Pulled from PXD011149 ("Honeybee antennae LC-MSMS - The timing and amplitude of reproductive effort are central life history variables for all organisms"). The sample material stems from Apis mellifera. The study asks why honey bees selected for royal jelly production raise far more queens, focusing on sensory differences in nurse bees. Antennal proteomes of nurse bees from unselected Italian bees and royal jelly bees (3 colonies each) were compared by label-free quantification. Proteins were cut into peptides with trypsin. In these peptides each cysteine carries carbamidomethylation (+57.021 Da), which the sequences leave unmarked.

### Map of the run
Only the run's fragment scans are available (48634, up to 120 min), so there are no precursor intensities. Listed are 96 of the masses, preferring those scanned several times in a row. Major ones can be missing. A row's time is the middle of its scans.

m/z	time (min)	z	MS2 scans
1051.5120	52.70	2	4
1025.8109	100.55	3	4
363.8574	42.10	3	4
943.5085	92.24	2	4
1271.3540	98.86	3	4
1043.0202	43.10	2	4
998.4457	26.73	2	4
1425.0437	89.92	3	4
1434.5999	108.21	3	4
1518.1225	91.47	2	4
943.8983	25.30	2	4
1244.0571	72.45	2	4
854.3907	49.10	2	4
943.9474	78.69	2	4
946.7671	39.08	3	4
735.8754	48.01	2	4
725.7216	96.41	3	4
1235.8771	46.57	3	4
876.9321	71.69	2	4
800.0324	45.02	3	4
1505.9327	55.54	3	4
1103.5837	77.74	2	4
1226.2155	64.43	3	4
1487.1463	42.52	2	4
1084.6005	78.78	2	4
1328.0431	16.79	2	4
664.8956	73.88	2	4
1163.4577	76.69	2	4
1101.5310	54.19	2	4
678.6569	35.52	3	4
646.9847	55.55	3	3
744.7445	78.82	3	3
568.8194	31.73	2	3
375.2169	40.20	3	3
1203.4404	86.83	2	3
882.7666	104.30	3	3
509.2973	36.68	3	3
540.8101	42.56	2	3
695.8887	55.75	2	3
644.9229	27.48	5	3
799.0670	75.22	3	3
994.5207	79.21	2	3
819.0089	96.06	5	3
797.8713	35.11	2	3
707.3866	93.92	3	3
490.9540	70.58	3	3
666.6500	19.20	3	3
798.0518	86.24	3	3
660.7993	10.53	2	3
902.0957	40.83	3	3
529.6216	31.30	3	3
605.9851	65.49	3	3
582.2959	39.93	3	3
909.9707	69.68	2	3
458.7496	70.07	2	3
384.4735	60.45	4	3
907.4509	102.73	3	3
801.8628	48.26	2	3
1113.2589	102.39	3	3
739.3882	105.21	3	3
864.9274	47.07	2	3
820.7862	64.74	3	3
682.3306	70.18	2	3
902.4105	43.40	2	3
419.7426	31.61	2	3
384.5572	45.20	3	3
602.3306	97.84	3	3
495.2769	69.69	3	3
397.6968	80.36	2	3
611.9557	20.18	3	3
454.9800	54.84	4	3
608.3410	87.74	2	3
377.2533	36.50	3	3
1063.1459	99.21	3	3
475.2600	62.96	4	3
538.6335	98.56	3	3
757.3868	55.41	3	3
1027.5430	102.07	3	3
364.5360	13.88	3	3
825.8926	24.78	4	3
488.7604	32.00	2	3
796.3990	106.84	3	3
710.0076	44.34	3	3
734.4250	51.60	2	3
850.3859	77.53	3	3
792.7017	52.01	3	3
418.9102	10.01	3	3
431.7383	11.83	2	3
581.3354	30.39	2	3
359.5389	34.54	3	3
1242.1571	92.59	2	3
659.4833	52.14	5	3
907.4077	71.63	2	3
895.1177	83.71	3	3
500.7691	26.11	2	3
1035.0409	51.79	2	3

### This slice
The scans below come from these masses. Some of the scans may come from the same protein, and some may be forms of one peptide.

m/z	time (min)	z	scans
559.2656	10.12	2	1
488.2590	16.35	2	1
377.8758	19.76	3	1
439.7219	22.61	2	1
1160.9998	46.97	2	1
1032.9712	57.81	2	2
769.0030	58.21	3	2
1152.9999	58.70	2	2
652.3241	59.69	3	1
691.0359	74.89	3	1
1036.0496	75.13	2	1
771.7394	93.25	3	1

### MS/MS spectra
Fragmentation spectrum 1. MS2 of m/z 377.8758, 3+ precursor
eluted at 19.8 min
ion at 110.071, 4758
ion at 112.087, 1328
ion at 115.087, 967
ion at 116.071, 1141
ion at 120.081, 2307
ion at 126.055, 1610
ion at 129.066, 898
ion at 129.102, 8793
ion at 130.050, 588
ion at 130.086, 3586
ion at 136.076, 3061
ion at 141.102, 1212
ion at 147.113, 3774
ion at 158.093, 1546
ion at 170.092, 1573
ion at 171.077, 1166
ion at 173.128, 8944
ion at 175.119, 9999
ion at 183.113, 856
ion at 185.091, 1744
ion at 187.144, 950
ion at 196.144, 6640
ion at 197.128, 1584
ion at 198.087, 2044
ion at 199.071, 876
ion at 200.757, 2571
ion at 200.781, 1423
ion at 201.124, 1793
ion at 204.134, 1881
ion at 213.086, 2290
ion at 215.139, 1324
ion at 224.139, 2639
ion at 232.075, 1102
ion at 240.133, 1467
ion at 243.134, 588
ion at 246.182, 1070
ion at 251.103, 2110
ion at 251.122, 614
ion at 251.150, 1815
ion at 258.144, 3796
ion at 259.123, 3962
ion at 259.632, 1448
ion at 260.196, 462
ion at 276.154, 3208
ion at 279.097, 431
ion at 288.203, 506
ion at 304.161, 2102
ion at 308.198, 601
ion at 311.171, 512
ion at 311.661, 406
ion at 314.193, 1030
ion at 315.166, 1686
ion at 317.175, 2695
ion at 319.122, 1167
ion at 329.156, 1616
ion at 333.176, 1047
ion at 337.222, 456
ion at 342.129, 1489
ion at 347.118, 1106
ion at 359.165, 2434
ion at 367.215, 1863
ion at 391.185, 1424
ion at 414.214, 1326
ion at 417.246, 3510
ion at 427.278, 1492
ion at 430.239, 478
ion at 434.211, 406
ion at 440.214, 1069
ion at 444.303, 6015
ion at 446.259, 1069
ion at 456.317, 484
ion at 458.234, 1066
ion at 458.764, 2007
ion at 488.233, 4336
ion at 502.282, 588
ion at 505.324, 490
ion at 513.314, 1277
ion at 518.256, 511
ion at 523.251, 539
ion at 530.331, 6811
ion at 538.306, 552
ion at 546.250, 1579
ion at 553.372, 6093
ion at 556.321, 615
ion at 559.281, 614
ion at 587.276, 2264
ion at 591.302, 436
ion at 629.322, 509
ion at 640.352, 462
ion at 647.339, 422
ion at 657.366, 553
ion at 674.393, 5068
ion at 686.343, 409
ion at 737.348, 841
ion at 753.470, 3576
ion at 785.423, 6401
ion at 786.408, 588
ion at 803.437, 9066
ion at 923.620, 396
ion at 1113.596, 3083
Fragment assignments: 175.119 -> y1, 444.303 -> y3, 674.393 -> y5, 803.437 -> y6, 458.764 -> y7^2, 502.282 -> y8^2, 158.093 -> y1-NH3, 314.193 -> y2-NH3, 427.278 -> y3-NH3, 556.321 -> y4-NH3, 657.366 -> y5-NH3, 785.423 -> y6-H2O, 786.408 -> y6-NH3, 198.087 -> b2-H2O, 199.071 -> b2-NH3, 311.171 -> b3-H2O, 440.214 -> b4-H2O, 112.087 -> R-NH3 immonium
Proposed peptide: QSIETEIRR, probability 99%

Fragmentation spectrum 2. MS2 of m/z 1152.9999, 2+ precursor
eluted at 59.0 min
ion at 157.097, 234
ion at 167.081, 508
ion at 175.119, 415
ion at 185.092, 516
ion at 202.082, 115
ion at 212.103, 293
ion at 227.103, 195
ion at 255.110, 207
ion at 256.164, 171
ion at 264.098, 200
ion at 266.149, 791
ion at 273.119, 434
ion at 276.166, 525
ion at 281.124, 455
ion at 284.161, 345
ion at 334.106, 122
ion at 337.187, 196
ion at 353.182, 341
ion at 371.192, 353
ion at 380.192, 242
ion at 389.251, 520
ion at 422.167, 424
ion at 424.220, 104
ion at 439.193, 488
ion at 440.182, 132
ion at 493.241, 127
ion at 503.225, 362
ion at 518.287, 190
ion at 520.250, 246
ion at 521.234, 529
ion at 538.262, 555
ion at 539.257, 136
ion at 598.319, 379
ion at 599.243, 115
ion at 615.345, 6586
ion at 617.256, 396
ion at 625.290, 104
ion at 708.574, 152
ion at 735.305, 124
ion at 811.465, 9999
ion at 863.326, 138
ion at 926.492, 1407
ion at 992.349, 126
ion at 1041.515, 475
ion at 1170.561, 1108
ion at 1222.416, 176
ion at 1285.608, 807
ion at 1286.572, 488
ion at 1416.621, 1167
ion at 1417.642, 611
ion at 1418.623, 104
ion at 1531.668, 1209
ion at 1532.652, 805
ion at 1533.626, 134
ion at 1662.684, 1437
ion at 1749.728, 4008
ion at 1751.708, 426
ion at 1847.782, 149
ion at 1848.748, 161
Fragment assignments: 175.119 -> y1, 276.166 -> y2, 389.251 -> y3, 518.287 -> y4, 615.345 -> y5, 811.465 -> y7, 926.492 -> y8, 1041.515 -> y9, 1170.561 -> y10, 1416.621 -> y12, 1531.668 -> y13, 1662.684 -> y14, 1749.728 -> y15, 273.119 -> b3, 598.319 -> y5-NH3, 255.110 -> b3-H2O, 439.193 -> b5-H2O, 538.262 -> b6-H2O, 625.290 -> b7-H2O, 157.097 -> internal-PS-CO, 167.081 -> internal-PS-H2O, 185.092 -> internal-PS, 202.082 -> internal-SN, 212.103 -> internal-NP, 227.103 -> internal-PE, 266.149 -> internal-PSV-H2O, 284.161 -> internal-PSV, 334.106 -> internal-SMD, 371.192 -> internal-PSVS, 617.256 -> internal-PSVSMD
Proposed peptide: ASNPSVSMDMDEDDPVPEITR, probability 99%

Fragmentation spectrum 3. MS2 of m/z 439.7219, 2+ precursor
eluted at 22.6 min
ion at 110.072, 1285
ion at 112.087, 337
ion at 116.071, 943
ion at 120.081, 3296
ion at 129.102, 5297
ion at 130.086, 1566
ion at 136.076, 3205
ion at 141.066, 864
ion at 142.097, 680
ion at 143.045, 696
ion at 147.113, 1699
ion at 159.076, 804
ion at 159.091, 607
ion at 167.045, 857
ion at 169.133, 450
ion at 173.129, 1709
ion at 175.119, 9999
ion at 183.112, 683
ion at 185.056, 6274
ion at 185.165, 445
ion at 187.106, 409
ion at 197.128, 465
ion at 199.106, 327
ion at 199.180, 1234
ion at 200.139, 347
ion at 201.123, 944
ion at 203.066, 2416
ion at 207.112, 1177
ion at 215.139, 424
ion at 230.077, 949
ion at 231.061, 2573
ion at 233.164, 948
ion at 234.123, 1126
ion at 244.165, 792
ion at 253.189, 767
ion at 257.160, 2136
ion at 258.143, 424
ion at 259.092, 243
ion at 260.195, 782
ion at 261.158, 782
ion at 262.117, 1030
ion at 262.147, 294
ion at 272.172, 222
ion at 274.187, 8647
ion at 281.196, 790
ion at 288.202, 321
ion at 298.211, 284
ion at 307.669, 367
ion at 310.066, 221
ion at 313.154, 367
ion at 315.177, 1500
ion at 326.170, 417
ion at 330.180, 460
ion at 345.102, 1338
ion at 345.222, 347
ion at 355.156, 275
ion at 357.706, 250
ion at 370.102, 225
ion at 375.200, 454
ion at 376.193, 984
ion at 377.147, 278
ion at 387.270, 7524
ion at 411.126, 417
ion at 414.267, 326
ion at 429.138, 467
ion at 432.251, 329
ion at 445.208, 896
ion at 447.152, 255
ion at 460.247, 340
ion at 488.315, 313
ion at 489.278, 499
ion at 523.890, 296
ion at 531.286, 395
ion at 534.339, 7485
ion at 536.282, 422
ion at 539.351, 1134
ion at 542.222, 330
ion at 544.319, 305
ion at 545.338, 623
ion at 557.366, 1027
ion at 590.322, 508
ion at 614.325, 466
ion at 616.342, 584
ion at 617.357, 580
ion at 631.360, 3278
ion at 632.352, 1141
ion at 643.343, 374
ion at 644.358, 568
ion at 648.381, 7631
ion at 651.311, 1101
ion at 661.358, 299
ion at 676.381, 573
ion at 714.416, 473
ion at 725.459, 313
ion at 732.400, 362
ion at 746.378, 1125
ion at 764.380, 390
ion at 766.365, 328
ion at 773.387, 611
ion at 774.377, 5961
Fragment assignments: 175.119 -> y1, 274.187 -> y2, 387.270 -> y3, 534.339 -> y4, 648.381 -> y5, 231.061 -> b2, 345.102 -> b3, 257.160 -> y2-NH3, 631.360 -> y5-NH3, 746.378 -> y6-NH3, 203.066 -> a2, 230.077 -> internal-DN, 233.164 -> internal-FI-CO, 234.123 -> internal-NF-CO, 261.158 -> internal-FI, 262.117 -> internal-NF, 375.200 -> internal-NFI, 377.147 -> internal-DNF, 112.087 -> R-NH3 immonium, 120.081 -> F immonium
Proposed peptide: DDNFIVR, probability 99%

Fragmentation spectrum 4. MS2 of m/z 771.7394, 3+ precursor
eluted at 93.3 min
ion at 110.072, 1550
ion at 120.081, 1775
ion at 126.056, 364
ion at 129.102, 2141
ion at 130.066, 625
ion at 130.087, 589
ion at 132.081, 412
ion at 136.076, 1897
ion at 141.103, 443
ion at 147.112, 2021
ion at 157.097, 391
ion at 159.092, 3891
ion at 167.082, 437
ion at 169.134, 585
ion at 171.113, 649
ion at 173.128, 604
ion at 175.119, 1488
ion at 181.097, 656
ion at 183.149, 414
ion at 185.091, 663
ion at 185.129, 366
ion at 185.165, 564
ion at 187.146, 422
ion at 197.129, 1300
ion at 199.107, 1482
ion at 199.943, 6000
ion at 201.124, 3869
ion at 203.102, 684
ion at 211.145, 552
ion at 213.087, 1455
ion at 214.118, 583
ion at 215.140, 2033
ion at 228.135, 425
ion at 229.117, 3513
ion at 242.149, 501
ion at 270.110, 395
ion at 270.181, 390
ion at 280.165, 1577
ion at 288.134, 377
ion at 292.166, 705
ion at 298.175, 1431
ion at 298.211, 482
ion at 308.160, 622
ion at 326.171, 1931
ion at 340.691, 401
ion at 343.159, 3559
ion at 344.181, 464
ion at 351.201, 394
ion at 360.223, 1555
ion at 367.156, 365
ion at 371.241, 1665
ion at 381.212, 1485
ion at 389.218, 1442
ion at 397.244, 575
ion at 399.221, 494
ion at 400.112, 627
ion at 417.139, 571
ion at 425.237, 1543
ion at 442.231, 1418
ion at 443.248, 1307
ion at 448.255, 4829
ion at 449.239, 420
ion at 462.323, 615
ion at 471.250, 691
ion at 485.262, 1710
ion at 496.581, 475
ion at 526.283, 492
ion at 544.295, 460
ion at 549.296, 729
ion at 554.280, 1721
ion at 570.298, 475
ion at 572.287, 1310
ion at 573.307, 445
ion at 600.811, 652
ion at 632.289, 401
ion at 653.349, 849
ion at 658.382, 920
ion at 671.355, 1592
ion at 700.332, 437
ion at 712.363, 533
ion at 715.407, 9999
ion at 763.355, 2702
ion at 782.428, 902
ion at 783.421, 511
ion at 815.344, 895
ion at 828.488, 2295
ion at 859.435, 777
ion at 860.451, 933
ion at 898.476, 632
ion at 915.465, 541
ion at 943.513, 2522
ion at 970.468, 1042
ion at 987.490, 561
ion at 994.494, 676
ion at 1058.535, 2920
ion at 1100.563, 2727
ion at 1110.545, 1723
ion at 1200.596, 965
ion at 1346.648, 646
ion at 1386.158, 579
Fragment assignments: 147.112 -> y1, 360.223 -> y3, 658.382 -> y6, 715.407 -> y7, 828.488 -> y8, 943.513 -> y9, 1058.535 -> y10, 344.181 -> b3, 443.248 -> b4, 572.287 -> b5, 671.355 -> b6, 129.102 -> y1-H2O, 130.087 -> y1-NH3, 471.250 -> y4-NH3, 213.087 -> b2-H2O, 326.171 -> b3-H2O, 425.237 -> b4-H2O, 554.280 -> b5-H2O, 653.349 -> b6-H2O, 203.102 -> a2, 544.295 -> a5, 228.135 -> internal-IGG, 280.165 -> internal-VPT-H2O, 298.175 -> internal-VPT, 343.159 -> internal-DIGG, 397.244 -> internal-VPTV, 399.221 -> internal-PTVT, 417.139 -> internal-WDD, 159.092 -> W immonium
Proposed peptide: ETIVEVPTVTWDDIGGLQNVK, probability 99%

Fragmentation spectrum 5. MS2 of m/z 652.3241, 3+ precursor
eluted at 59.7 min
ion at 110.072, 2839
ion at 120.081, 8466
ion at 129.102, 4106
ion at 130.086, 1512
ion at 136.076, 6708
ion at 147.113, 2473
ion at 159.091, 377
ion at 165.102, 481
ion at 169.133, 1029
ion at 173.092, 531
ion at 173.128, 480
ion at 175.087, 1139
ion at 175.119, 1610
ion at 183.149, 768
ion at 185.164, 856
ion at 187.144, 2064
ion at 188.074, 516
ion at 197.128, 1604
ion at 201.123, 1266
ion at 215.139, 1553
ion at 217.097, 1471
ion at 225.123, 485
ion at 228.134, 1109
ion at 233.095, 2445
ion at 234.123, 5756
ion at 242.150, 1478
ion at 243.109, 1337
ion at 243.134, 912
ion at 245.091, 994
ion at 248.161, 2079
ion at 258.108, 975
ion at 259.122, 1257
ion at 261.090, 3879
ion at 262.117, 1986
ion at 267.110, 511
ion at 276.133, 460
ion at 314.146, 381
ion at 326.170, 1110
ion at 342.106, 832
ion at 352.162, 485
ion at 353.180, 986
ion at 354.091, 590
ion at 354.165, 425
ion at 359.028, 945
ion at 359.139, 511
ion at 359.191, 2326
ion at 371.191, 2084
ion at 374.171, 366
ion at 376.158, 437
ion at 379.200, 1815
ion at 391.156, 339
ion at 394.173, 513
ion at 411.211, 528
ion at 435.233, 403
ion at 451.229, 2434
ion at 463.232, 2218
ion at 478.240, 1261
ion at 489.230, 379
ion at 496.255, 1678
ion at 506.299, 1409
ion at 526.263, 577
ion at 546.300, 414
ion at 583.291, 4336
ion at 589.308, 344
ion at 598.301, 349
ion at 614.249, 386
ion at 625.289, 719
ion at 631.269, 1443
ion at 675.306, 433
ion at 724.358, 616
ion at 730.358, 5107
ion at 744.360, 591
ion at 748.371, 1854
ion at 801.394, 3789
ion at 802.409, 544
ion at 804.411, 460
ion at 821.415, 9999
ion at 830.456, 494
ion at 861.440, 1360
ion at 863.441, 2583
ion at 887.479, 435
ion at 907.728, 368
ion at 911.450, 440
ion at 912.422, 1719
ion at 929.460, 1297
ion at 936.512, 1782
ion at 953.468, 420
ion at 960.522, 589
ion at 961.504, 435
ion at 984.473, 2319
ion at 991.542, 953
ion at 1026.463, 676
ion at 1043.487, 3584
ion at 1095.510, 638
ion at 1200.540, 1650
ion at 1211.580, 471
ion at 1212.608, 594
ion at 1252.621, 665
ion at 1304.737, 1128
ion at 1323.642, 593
Fragment assignments: 147.113 -> y1, 359.191 -> y3, 496.255 -> y4, 625.289 -> y5, 724.358 -> y6, 821.415 -> y7, 411.211 -> y7^2, 984.473 -> y8, 261.090 -> b2, 374.171 -> b3, 631.269 -> b5, 744.360 -> b6, 129.102 -> y1-H2O, 130.086 -> y1-NH3, 478.240 -> y4-H2O, 354.165 -> y6-NH3^2, 1095.510 -> y9-NH3, 614.249 -> b5-NH3, 953.468 -> b8-H2O, 233.095 -> a2, 326.170 -> internal-PVE, 353.180 -> internal-ELQ-H2O, 371.191 -> internal-ELQ, 463.232 -> internal-PVEH, 489.230 -> internal-YPVE, 675.306 -> internal-PVEHPD, 110.072 -> H immonium, 136.076 -> Y immonium
Proposed peptide: MELQELVQYPVEHPDK, probability 99%

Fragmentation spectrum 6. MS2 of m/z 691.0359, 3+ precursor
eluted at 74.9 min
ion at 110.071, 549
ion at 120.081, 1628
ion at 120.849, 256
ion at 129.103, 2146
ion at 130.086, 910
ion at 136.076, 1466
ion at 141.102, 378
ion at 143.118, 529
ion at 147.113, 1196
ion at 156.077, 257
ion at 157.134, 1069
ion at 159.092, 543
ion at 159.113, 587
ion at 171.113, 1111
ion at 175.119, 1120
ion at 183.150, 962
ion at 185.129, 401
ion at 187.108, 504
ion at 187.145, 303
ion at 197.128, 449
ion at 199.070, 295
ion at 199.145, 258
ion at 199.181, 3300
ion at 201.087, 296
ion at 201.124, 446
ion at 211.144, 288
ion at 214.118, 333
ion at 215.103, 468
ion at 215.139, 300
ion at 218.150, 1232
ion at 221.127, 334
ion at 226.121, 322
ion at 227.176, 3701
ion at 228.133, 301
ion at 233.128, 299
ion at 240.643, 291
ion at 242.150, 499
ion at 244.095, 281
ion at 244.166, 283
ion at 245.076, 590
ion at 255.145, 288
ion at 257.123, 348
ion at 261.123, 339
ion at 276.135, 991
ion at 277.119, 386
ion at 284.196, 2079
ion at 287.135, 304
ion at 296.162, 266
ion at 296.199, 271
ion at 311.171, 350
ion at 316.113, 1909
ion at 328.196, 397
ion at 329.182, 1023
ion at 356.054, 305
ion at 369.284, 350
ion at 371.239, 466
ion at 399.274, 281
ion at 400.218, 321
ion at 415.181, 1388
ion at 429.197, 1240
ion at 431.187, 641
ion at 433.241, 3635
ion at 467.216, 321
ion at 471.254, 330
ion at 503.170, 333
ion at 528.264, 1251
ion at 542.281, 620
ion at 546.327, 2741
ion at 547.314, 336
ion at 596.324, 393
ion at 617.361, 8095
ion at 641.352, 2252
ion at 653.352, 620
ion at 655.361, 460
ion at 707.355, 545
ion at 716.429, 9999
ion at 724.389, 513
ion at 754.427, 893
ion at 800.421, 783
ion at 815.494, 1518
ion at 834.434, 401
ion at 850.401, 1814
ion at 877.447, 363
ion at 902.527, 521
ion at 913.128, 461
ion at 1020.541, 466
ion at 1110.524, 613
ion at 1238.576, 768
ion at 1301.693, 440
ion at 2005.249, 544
Fragment assignments: 147.113 -> y1, 218.150 -> y2, 433.241 -> y4, 546.327 -> y5, 617.361 -> y6, 716.429 -> y7, 815.494 -> y8, 902.527 -> y9, 227.176 -> b2, 641.352 -> b6, 754.427 -> b7, 129.103 -> y1-H2O, 130.086 -> y1-NH3, 201.124 -> y2-NH3, 328.196 -> y3-H2O, 329.182 -> y3-NH3, 707.355 -> y14-NH3^2, 1238.576 -> b12-H2O, 199.181 -> a2, 143.118 -> internal-VA-CO, 157.134 -> internal-AI-CO, 159.113 -> internal-SV-CO, 171.113 -> internal-VA, 185.129 -> internal-AI, 187.108 -> internal-SV, 199.145 -> internal-VV, 201.087 -> internal-EA, 215.103 -> internal-VD, 245.076 -> internal-DE, 284.196 -> internal-VAL, 287.135 -> internal-SQA, 316.113 -> internal-DEA, 400.218 -> internal-NSVV, 415.181 -> internal-VDEA, 429.197 -> internal-DEAI
Proposed peptide: LLVDEAIADDNSVVALSQAK, probability 99%

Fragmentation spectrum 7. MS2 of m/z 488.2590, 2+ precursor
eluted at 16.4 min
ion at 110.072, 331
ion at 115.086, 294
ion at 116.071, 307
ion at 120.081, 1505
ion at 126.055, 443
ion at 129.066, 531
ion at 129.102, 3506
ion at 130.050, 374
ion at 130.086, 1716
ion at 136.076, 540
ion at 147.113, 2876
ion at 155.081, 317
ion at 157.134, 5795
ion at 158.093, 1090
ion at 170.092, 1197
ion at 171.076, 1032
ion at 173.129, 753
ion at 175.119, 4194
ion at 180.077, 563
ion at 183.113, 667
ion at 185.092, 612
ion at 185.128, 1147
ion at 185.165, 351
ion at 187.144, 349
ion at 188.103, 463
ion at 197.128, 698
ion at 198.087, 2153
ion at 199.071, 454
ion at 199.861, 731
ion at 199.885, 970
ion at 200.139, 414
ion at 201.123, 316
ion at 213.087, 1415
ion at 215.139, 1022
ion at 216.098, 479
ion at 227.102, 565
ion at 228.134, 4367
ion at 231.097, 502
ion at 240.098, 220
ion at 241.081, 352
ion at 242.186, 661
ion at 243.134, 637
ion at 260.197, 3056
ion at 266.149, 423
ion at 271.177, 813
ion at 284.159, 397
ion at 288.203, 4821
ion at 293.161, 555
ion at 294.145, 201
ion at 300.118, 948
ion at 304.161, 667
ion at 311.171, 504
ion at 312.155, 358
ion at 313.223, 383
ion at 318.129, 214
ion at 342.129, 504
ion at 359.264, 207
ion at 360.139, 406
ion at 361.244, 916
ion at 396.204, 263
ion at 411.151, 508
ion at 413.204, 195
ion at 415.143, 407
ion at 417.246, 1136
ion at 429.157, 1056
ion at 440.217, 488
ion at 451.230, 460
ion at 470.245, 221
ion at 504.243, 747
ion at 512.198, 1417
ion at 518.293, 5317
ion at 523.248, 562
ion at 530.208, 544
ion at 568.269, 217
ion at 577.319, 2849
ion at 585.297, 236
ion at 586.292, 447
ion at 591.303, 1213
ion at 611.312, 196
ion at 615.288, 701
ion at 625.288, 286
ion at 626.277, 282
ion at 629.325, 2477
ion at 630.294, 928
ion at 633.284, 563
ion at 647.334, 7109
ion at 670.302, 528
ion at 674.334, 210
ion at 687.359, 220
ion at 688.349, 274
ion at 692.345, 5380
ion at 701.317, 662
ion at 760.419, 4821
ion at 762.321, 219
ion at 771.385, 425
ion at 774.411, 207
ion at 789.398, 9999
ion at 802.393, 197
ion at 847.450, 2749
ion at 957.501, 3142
Relative to scan 1, the neutral mass is about 156.10 Da lighter. The peaks in common include that scan's y1. Shifted by that mass: scan 1's y3 to 288.203 (y2 here), y5 to 518.293 (y4 here), y6 to 647.334 (y5 here).
Fragment assignments: 175.119 -> y1, 288.203 -> y2, 417.246 -> y3, 518.293 -> y4, 647.334 -> y5, 760.419 -> y6, 847.450 -> y7, 216.098 -> b2, 158.093 -> y1-NH3, 271.177 -> y2-NH3, 629.325 -> y5-H2O, 198.087 -> b2-H2O, 199.071 -> b2-NH3, 311.171 -> b3-H2O, 312.155 -> b3-NH3, 440.217 -> b4-H2O, 670.302 -> b6-H2O, 188.103 -> a2, 342.129 -> internal-ETE-H2O, 360.139 -> internal-ETE
Proposed peptide: QSIETEIR, probability 99%

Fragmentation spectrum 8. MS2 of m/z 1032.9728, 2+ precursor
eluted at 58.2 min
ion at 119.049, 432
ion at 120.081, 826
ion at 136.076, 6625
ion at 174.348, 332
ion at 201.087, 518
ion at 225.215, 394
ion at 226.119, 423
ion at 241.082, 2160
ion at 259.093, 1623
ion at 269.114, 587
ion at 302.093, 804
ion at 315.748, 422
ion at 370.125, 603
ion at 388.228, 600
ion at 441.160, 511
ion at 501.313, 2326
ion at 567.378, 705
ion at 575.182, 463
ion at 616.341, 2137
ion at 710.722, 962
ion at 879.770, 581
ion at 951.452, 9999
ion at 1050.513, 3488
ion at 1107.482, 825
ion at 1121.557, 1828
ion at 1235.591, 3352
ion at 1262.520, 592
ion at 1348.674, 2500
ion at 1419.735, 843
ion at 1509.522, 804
Fragment assignments: 388.228 -> y4, 501.313 -> y5, 616.341 -> y6, 951.452 -> y9, 1050.513 -> y10, 1121.557 -> y11, 1235.591 -> y12, 1348.674 -> y13, 1419.735 -> y14, 259.093 -> b2, 241.082 -> b2-H2O, 370.125 -> b3-H2O, 201.087 -> internal-EA, 136.076 -> Y immonium
Proposed peptide: EEEEEALNAVGYDDIGGVR, probability 99%

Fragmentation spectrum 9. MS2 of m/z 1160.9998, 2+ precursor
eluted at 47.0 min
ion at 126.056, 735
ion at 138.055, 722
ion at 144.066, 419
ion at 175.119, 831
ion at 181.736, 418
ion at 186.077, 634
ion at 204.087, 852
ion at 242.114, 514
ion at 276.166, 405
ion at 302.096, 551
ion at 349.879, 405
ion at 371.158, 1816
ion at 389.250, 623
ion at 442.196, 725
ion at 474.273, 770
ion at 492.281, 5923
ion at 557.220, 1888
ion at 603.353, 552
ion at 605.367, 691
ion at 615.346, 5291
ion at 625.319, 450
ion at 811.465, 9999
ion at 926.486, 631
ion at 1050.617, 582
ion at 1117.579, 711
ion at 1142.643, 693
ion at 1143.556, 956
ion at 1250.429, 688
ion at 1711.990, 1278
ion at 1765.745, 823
Against scan 2, the neutral mass is about 16.00 Da heavier. Recurring here: that scan's y1, y2, y3, y5, y7 and y8. Moved by the same mass: scan 2's y15 to 1765.745.
Fragment assignments: 175.119 -> y1, 276.166 -> y2, 389.250 -> y3, 615.346 -> y5, 811.465 -> y7, 926.486 -> y8, 1765.745 -> y15
Proposed peptide: ASNPSVSMDM[Oxidation]DEDDPVPEITR, probability 55% / ASNPSVSM[Oxidation]DMDEDDPVPEITR, probability 35%

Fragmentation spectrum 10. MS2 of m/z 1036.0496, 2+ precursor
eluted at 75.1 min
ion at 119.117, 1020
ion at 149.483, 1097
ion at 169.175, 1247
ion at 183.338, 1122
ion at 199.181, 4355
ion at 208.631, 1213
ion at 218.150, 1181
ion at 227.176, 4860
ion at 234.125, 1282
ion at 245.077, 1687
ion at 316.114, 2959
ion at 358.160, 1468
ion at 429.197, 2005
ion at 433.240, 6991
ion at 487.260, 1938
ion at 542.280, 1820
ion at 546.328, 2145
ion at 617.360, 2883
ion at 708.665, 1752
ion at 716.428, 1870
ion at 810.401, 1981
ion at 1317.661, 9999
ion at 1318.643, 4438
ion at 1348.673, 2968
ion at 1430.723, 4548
The same neutral mass as scan 6, at another charge and at about the same time. The peaks in common include scan 6's b2, y2, y4, y5, y6 and y7.
Fragment assignments: 218.150 -> y2, 433.240 -> y4, 546.328 -> y5, 617.360 -> y6, 716.428 -> y7, 1317.661 -> y13, 227.176 -> b2, 199.181 -> a2, 245.077 -> internal-DE, 316.114 -> internal-DEA, 429.197 -> internal-DEAI
Proposed peptide: LLVDEAIADDNSVVALSQAK, probability 90%

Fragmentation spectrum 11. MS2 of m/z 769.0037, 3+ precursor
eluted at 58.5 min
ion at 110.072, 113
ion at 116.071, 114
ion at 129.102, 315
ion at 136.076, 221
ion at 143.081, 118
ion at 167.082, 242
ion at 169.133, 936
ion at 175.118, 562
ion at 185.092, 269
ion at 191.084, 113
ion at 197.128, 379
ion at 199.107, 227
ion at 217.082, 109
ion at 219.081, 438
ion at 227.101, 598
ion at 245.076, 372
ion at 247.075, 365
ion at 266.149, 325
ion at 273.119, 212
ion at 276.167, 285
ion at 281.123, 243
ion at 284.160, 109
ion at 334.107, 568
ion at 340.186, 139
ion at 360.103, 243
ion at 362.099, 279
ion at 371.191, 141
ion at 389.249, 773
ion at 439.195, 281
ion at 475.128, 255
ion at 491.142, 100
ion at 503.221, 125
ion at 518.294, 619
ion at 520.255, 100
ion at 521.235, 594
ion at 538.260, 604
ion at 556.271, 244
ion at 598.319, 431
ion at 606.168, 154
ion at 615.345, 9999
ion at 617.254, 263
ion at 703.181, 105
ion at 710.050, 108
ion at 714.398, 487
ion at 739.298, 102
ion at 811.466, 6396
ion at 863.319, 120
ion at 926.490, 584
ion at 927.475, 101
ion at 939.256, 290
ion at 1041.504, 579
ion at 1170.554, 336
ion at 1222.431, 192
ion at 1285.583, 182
Same neutral mass as scan 2, in a different charge state and at about the same time. Shared peaks include that scan's y1, y2, y3, y4, y5, y7, y8 and y10.
Fragment assignments: 175.118 -> y1, 276.167 -> y2, 389.249 -> y3, 518.294 -> y4, 615.345 -> y5, 811.466 -> y7, 926.490 -> y8, 1170.554 -> y10, 1285.583 -> y11, 273.119 -> b3, 556.271 -> b6, 598.319 -> y5-NH3, 439.195 -> b5-H2O, 538.260 -> b6-H2O, 167.082 -> internal-PS-H2O, 169.133 -> internal-PV-CO, 185.092 -> internal-PS, 191.084 -> internal-SM-CO, 197.128 -> internal-PV, 199.107 -> internal-PE-CO, 217.082 -> internal-DE-CO, 219.081 -> internal-SM, 227.101 -> internal-PE, 245.076 -> internal-DE, 247.075 -> internal-MD, 266.149 -> internal-PSV-H2O, 284.160 -> internal-PSV, 334.107 -> internal-SMD, 340.186 -> internal-PEI, 360.103 -> internal-DED, 362.099 -> internal-DMD, 371.191 -> internal-PSVS, 475.128 -> internal-DEDD, 491.142 -> internal-DMDE, 617.254 -> internal-PSVSMD
Proposed peptide: ASNPSVSMDMDEDDPVPEITR, probability 99%

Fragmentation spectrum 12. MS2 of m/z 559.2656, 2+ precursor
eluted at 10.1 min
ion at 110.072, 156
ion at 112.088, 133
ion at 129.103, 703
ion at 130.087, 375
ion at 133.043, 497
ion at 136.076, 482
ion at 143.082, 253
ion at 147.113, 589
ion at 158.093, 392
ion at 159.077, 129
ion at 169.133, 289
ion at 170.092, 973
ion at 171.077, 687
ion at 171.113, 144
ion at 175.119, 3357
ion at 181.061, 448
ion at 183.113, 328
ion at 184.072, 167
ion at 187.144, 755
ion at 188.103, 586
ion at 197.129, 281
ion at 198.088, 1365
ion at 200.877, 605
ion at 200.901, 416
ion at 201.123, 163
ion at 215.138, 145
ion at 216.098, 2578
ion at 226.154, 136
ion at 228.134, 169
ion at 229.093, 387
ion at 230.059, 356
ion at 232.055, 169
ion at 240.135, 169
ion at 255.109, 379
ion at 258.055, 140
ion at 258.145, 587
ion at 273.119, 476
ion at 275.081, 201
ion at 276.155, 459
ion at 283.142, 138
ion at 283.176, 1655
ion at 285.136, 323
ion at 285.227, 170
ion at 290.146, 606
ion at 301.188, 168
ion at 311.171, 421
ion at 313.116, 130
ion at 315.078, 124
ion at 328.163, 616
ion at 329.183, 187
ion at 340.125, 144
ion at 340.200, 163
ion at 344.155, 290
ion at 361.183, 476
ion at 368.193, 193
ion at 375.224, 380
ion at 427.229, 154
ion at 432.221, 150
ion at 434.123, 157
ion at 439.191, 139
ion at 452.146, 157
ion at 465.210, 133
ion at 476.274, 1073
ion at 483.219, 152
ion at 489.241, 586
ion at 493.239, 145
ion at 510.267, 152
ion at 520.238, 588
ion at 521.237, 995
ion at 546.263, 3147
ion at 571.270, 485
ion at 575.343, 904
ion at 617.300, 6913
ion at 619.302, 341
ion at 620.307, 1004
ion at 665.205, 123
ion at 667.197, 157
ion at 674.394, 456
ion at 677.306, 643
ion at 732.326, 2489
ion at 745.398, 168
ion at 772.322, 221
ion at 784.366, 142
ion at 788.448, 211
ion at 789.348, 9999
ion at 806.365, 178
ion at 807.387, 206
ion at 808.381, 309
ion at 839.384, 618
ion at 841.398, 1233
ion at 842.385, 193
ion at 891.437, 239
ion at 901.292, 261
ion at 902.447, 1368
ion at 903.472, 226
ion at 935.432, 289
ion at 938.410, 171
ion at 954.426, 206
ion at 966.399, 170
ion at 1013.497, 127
Fragment assignments: 175.119 -> y1, 290.146 -> y2, 361.183 -> y3, 432.221 -> y4, 489.241 -> y5, 546.263 -> y6, 617.300 -> y7, 732.326 -> y8, 789.348 -> y9, 216.098 -> b3, 329.183 -> b4, 158.093 -> y1-NH3, 273.119 -> y2-NH3, 344.155 -> y3-NH3, 772.322 -> y9-NH3, 493.239 -> y11-H2O^2, 198.088 -> b3-H2O, 311.171 -> b4-H2O, 368.193 -> b5-H2O, 483.219 -> b6-H2O, 188.103 -> a3, 301.188 -> a4, 143.082 -> internal-AA, 159.077 -> internal-GT, 171.113 -> internal-LG, 187.144 -> internal-TL-CO, 197.129 -> internal-TL-H2O, 215.138 -> internal-TL, 112.088 -> R-NH3 immonium
Proposed peptide: GGTLGDAGGAADR, probability 99%

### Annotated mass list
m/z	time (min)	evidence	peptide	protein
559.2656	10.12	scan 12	GGTLGDAGGAADR	vesicle-fusing ATPase (A0A7M7GVC8)
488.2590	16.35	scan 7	QSIETEIR	vesicle-fusing ATPase (A0A7M7GVC8)
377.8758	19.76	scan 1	QSIETEIRR	vesicle-fusing ATPase (A0A7M7GVC8)
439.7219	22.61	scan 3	DDNFIVR	vesicle-fusing ATPase (A0A7M7GVC8)
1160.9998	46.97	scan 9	ASNPSVSMDM[Oxidation]DEDDPVPEITR (site uncertain)	vesicle-fusing ATPase (A0A7M7GVC8)
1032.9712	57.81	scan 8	EEEEEALNAVGYDDIGGVR	vesicle-fusing ATPase (A0A7M7GVC8)
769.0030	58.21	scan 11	ASNPSVSMDMDEDDPVPEITR	vesicle-fusing ATPase (A0A7M7GVC8)
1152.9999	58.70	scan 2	ASNPSVSMDMDEDDPVPEITR	vesicle-fusing ATPase (A0A7M7GVC8)
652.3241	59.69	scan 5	MELQELVQYPVEHPDK	vesicle-fusing ATPase (A0A7M7GVC8)
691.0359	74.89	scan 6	LLVDEAIADDNSVVALSQAK	vesicle-fusing ATPase (A0A7M7GVC8)
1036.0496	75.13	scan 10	LLVDEAIADDNSVVALSQAK	vesicle-fusing ATPase (A0A7M7GVC8)
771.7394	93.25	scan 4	ETIVEVPTVTWDDIGGLQNVK	vesicle-fusing ATPase (A0A7M7GVC8)

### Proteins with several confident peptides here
- Scans 1, 2, 3, 4, 5, 6, 7, 8, 9, 10, 11 and 12: 9 peptides of vesicle-fusing ATPase (409377, A0A7M7GVC8). These scans cover residues 23-42, 146-152, 189-207, 463-499, 584-596, 698-706 and 711-731 of its 800 residues.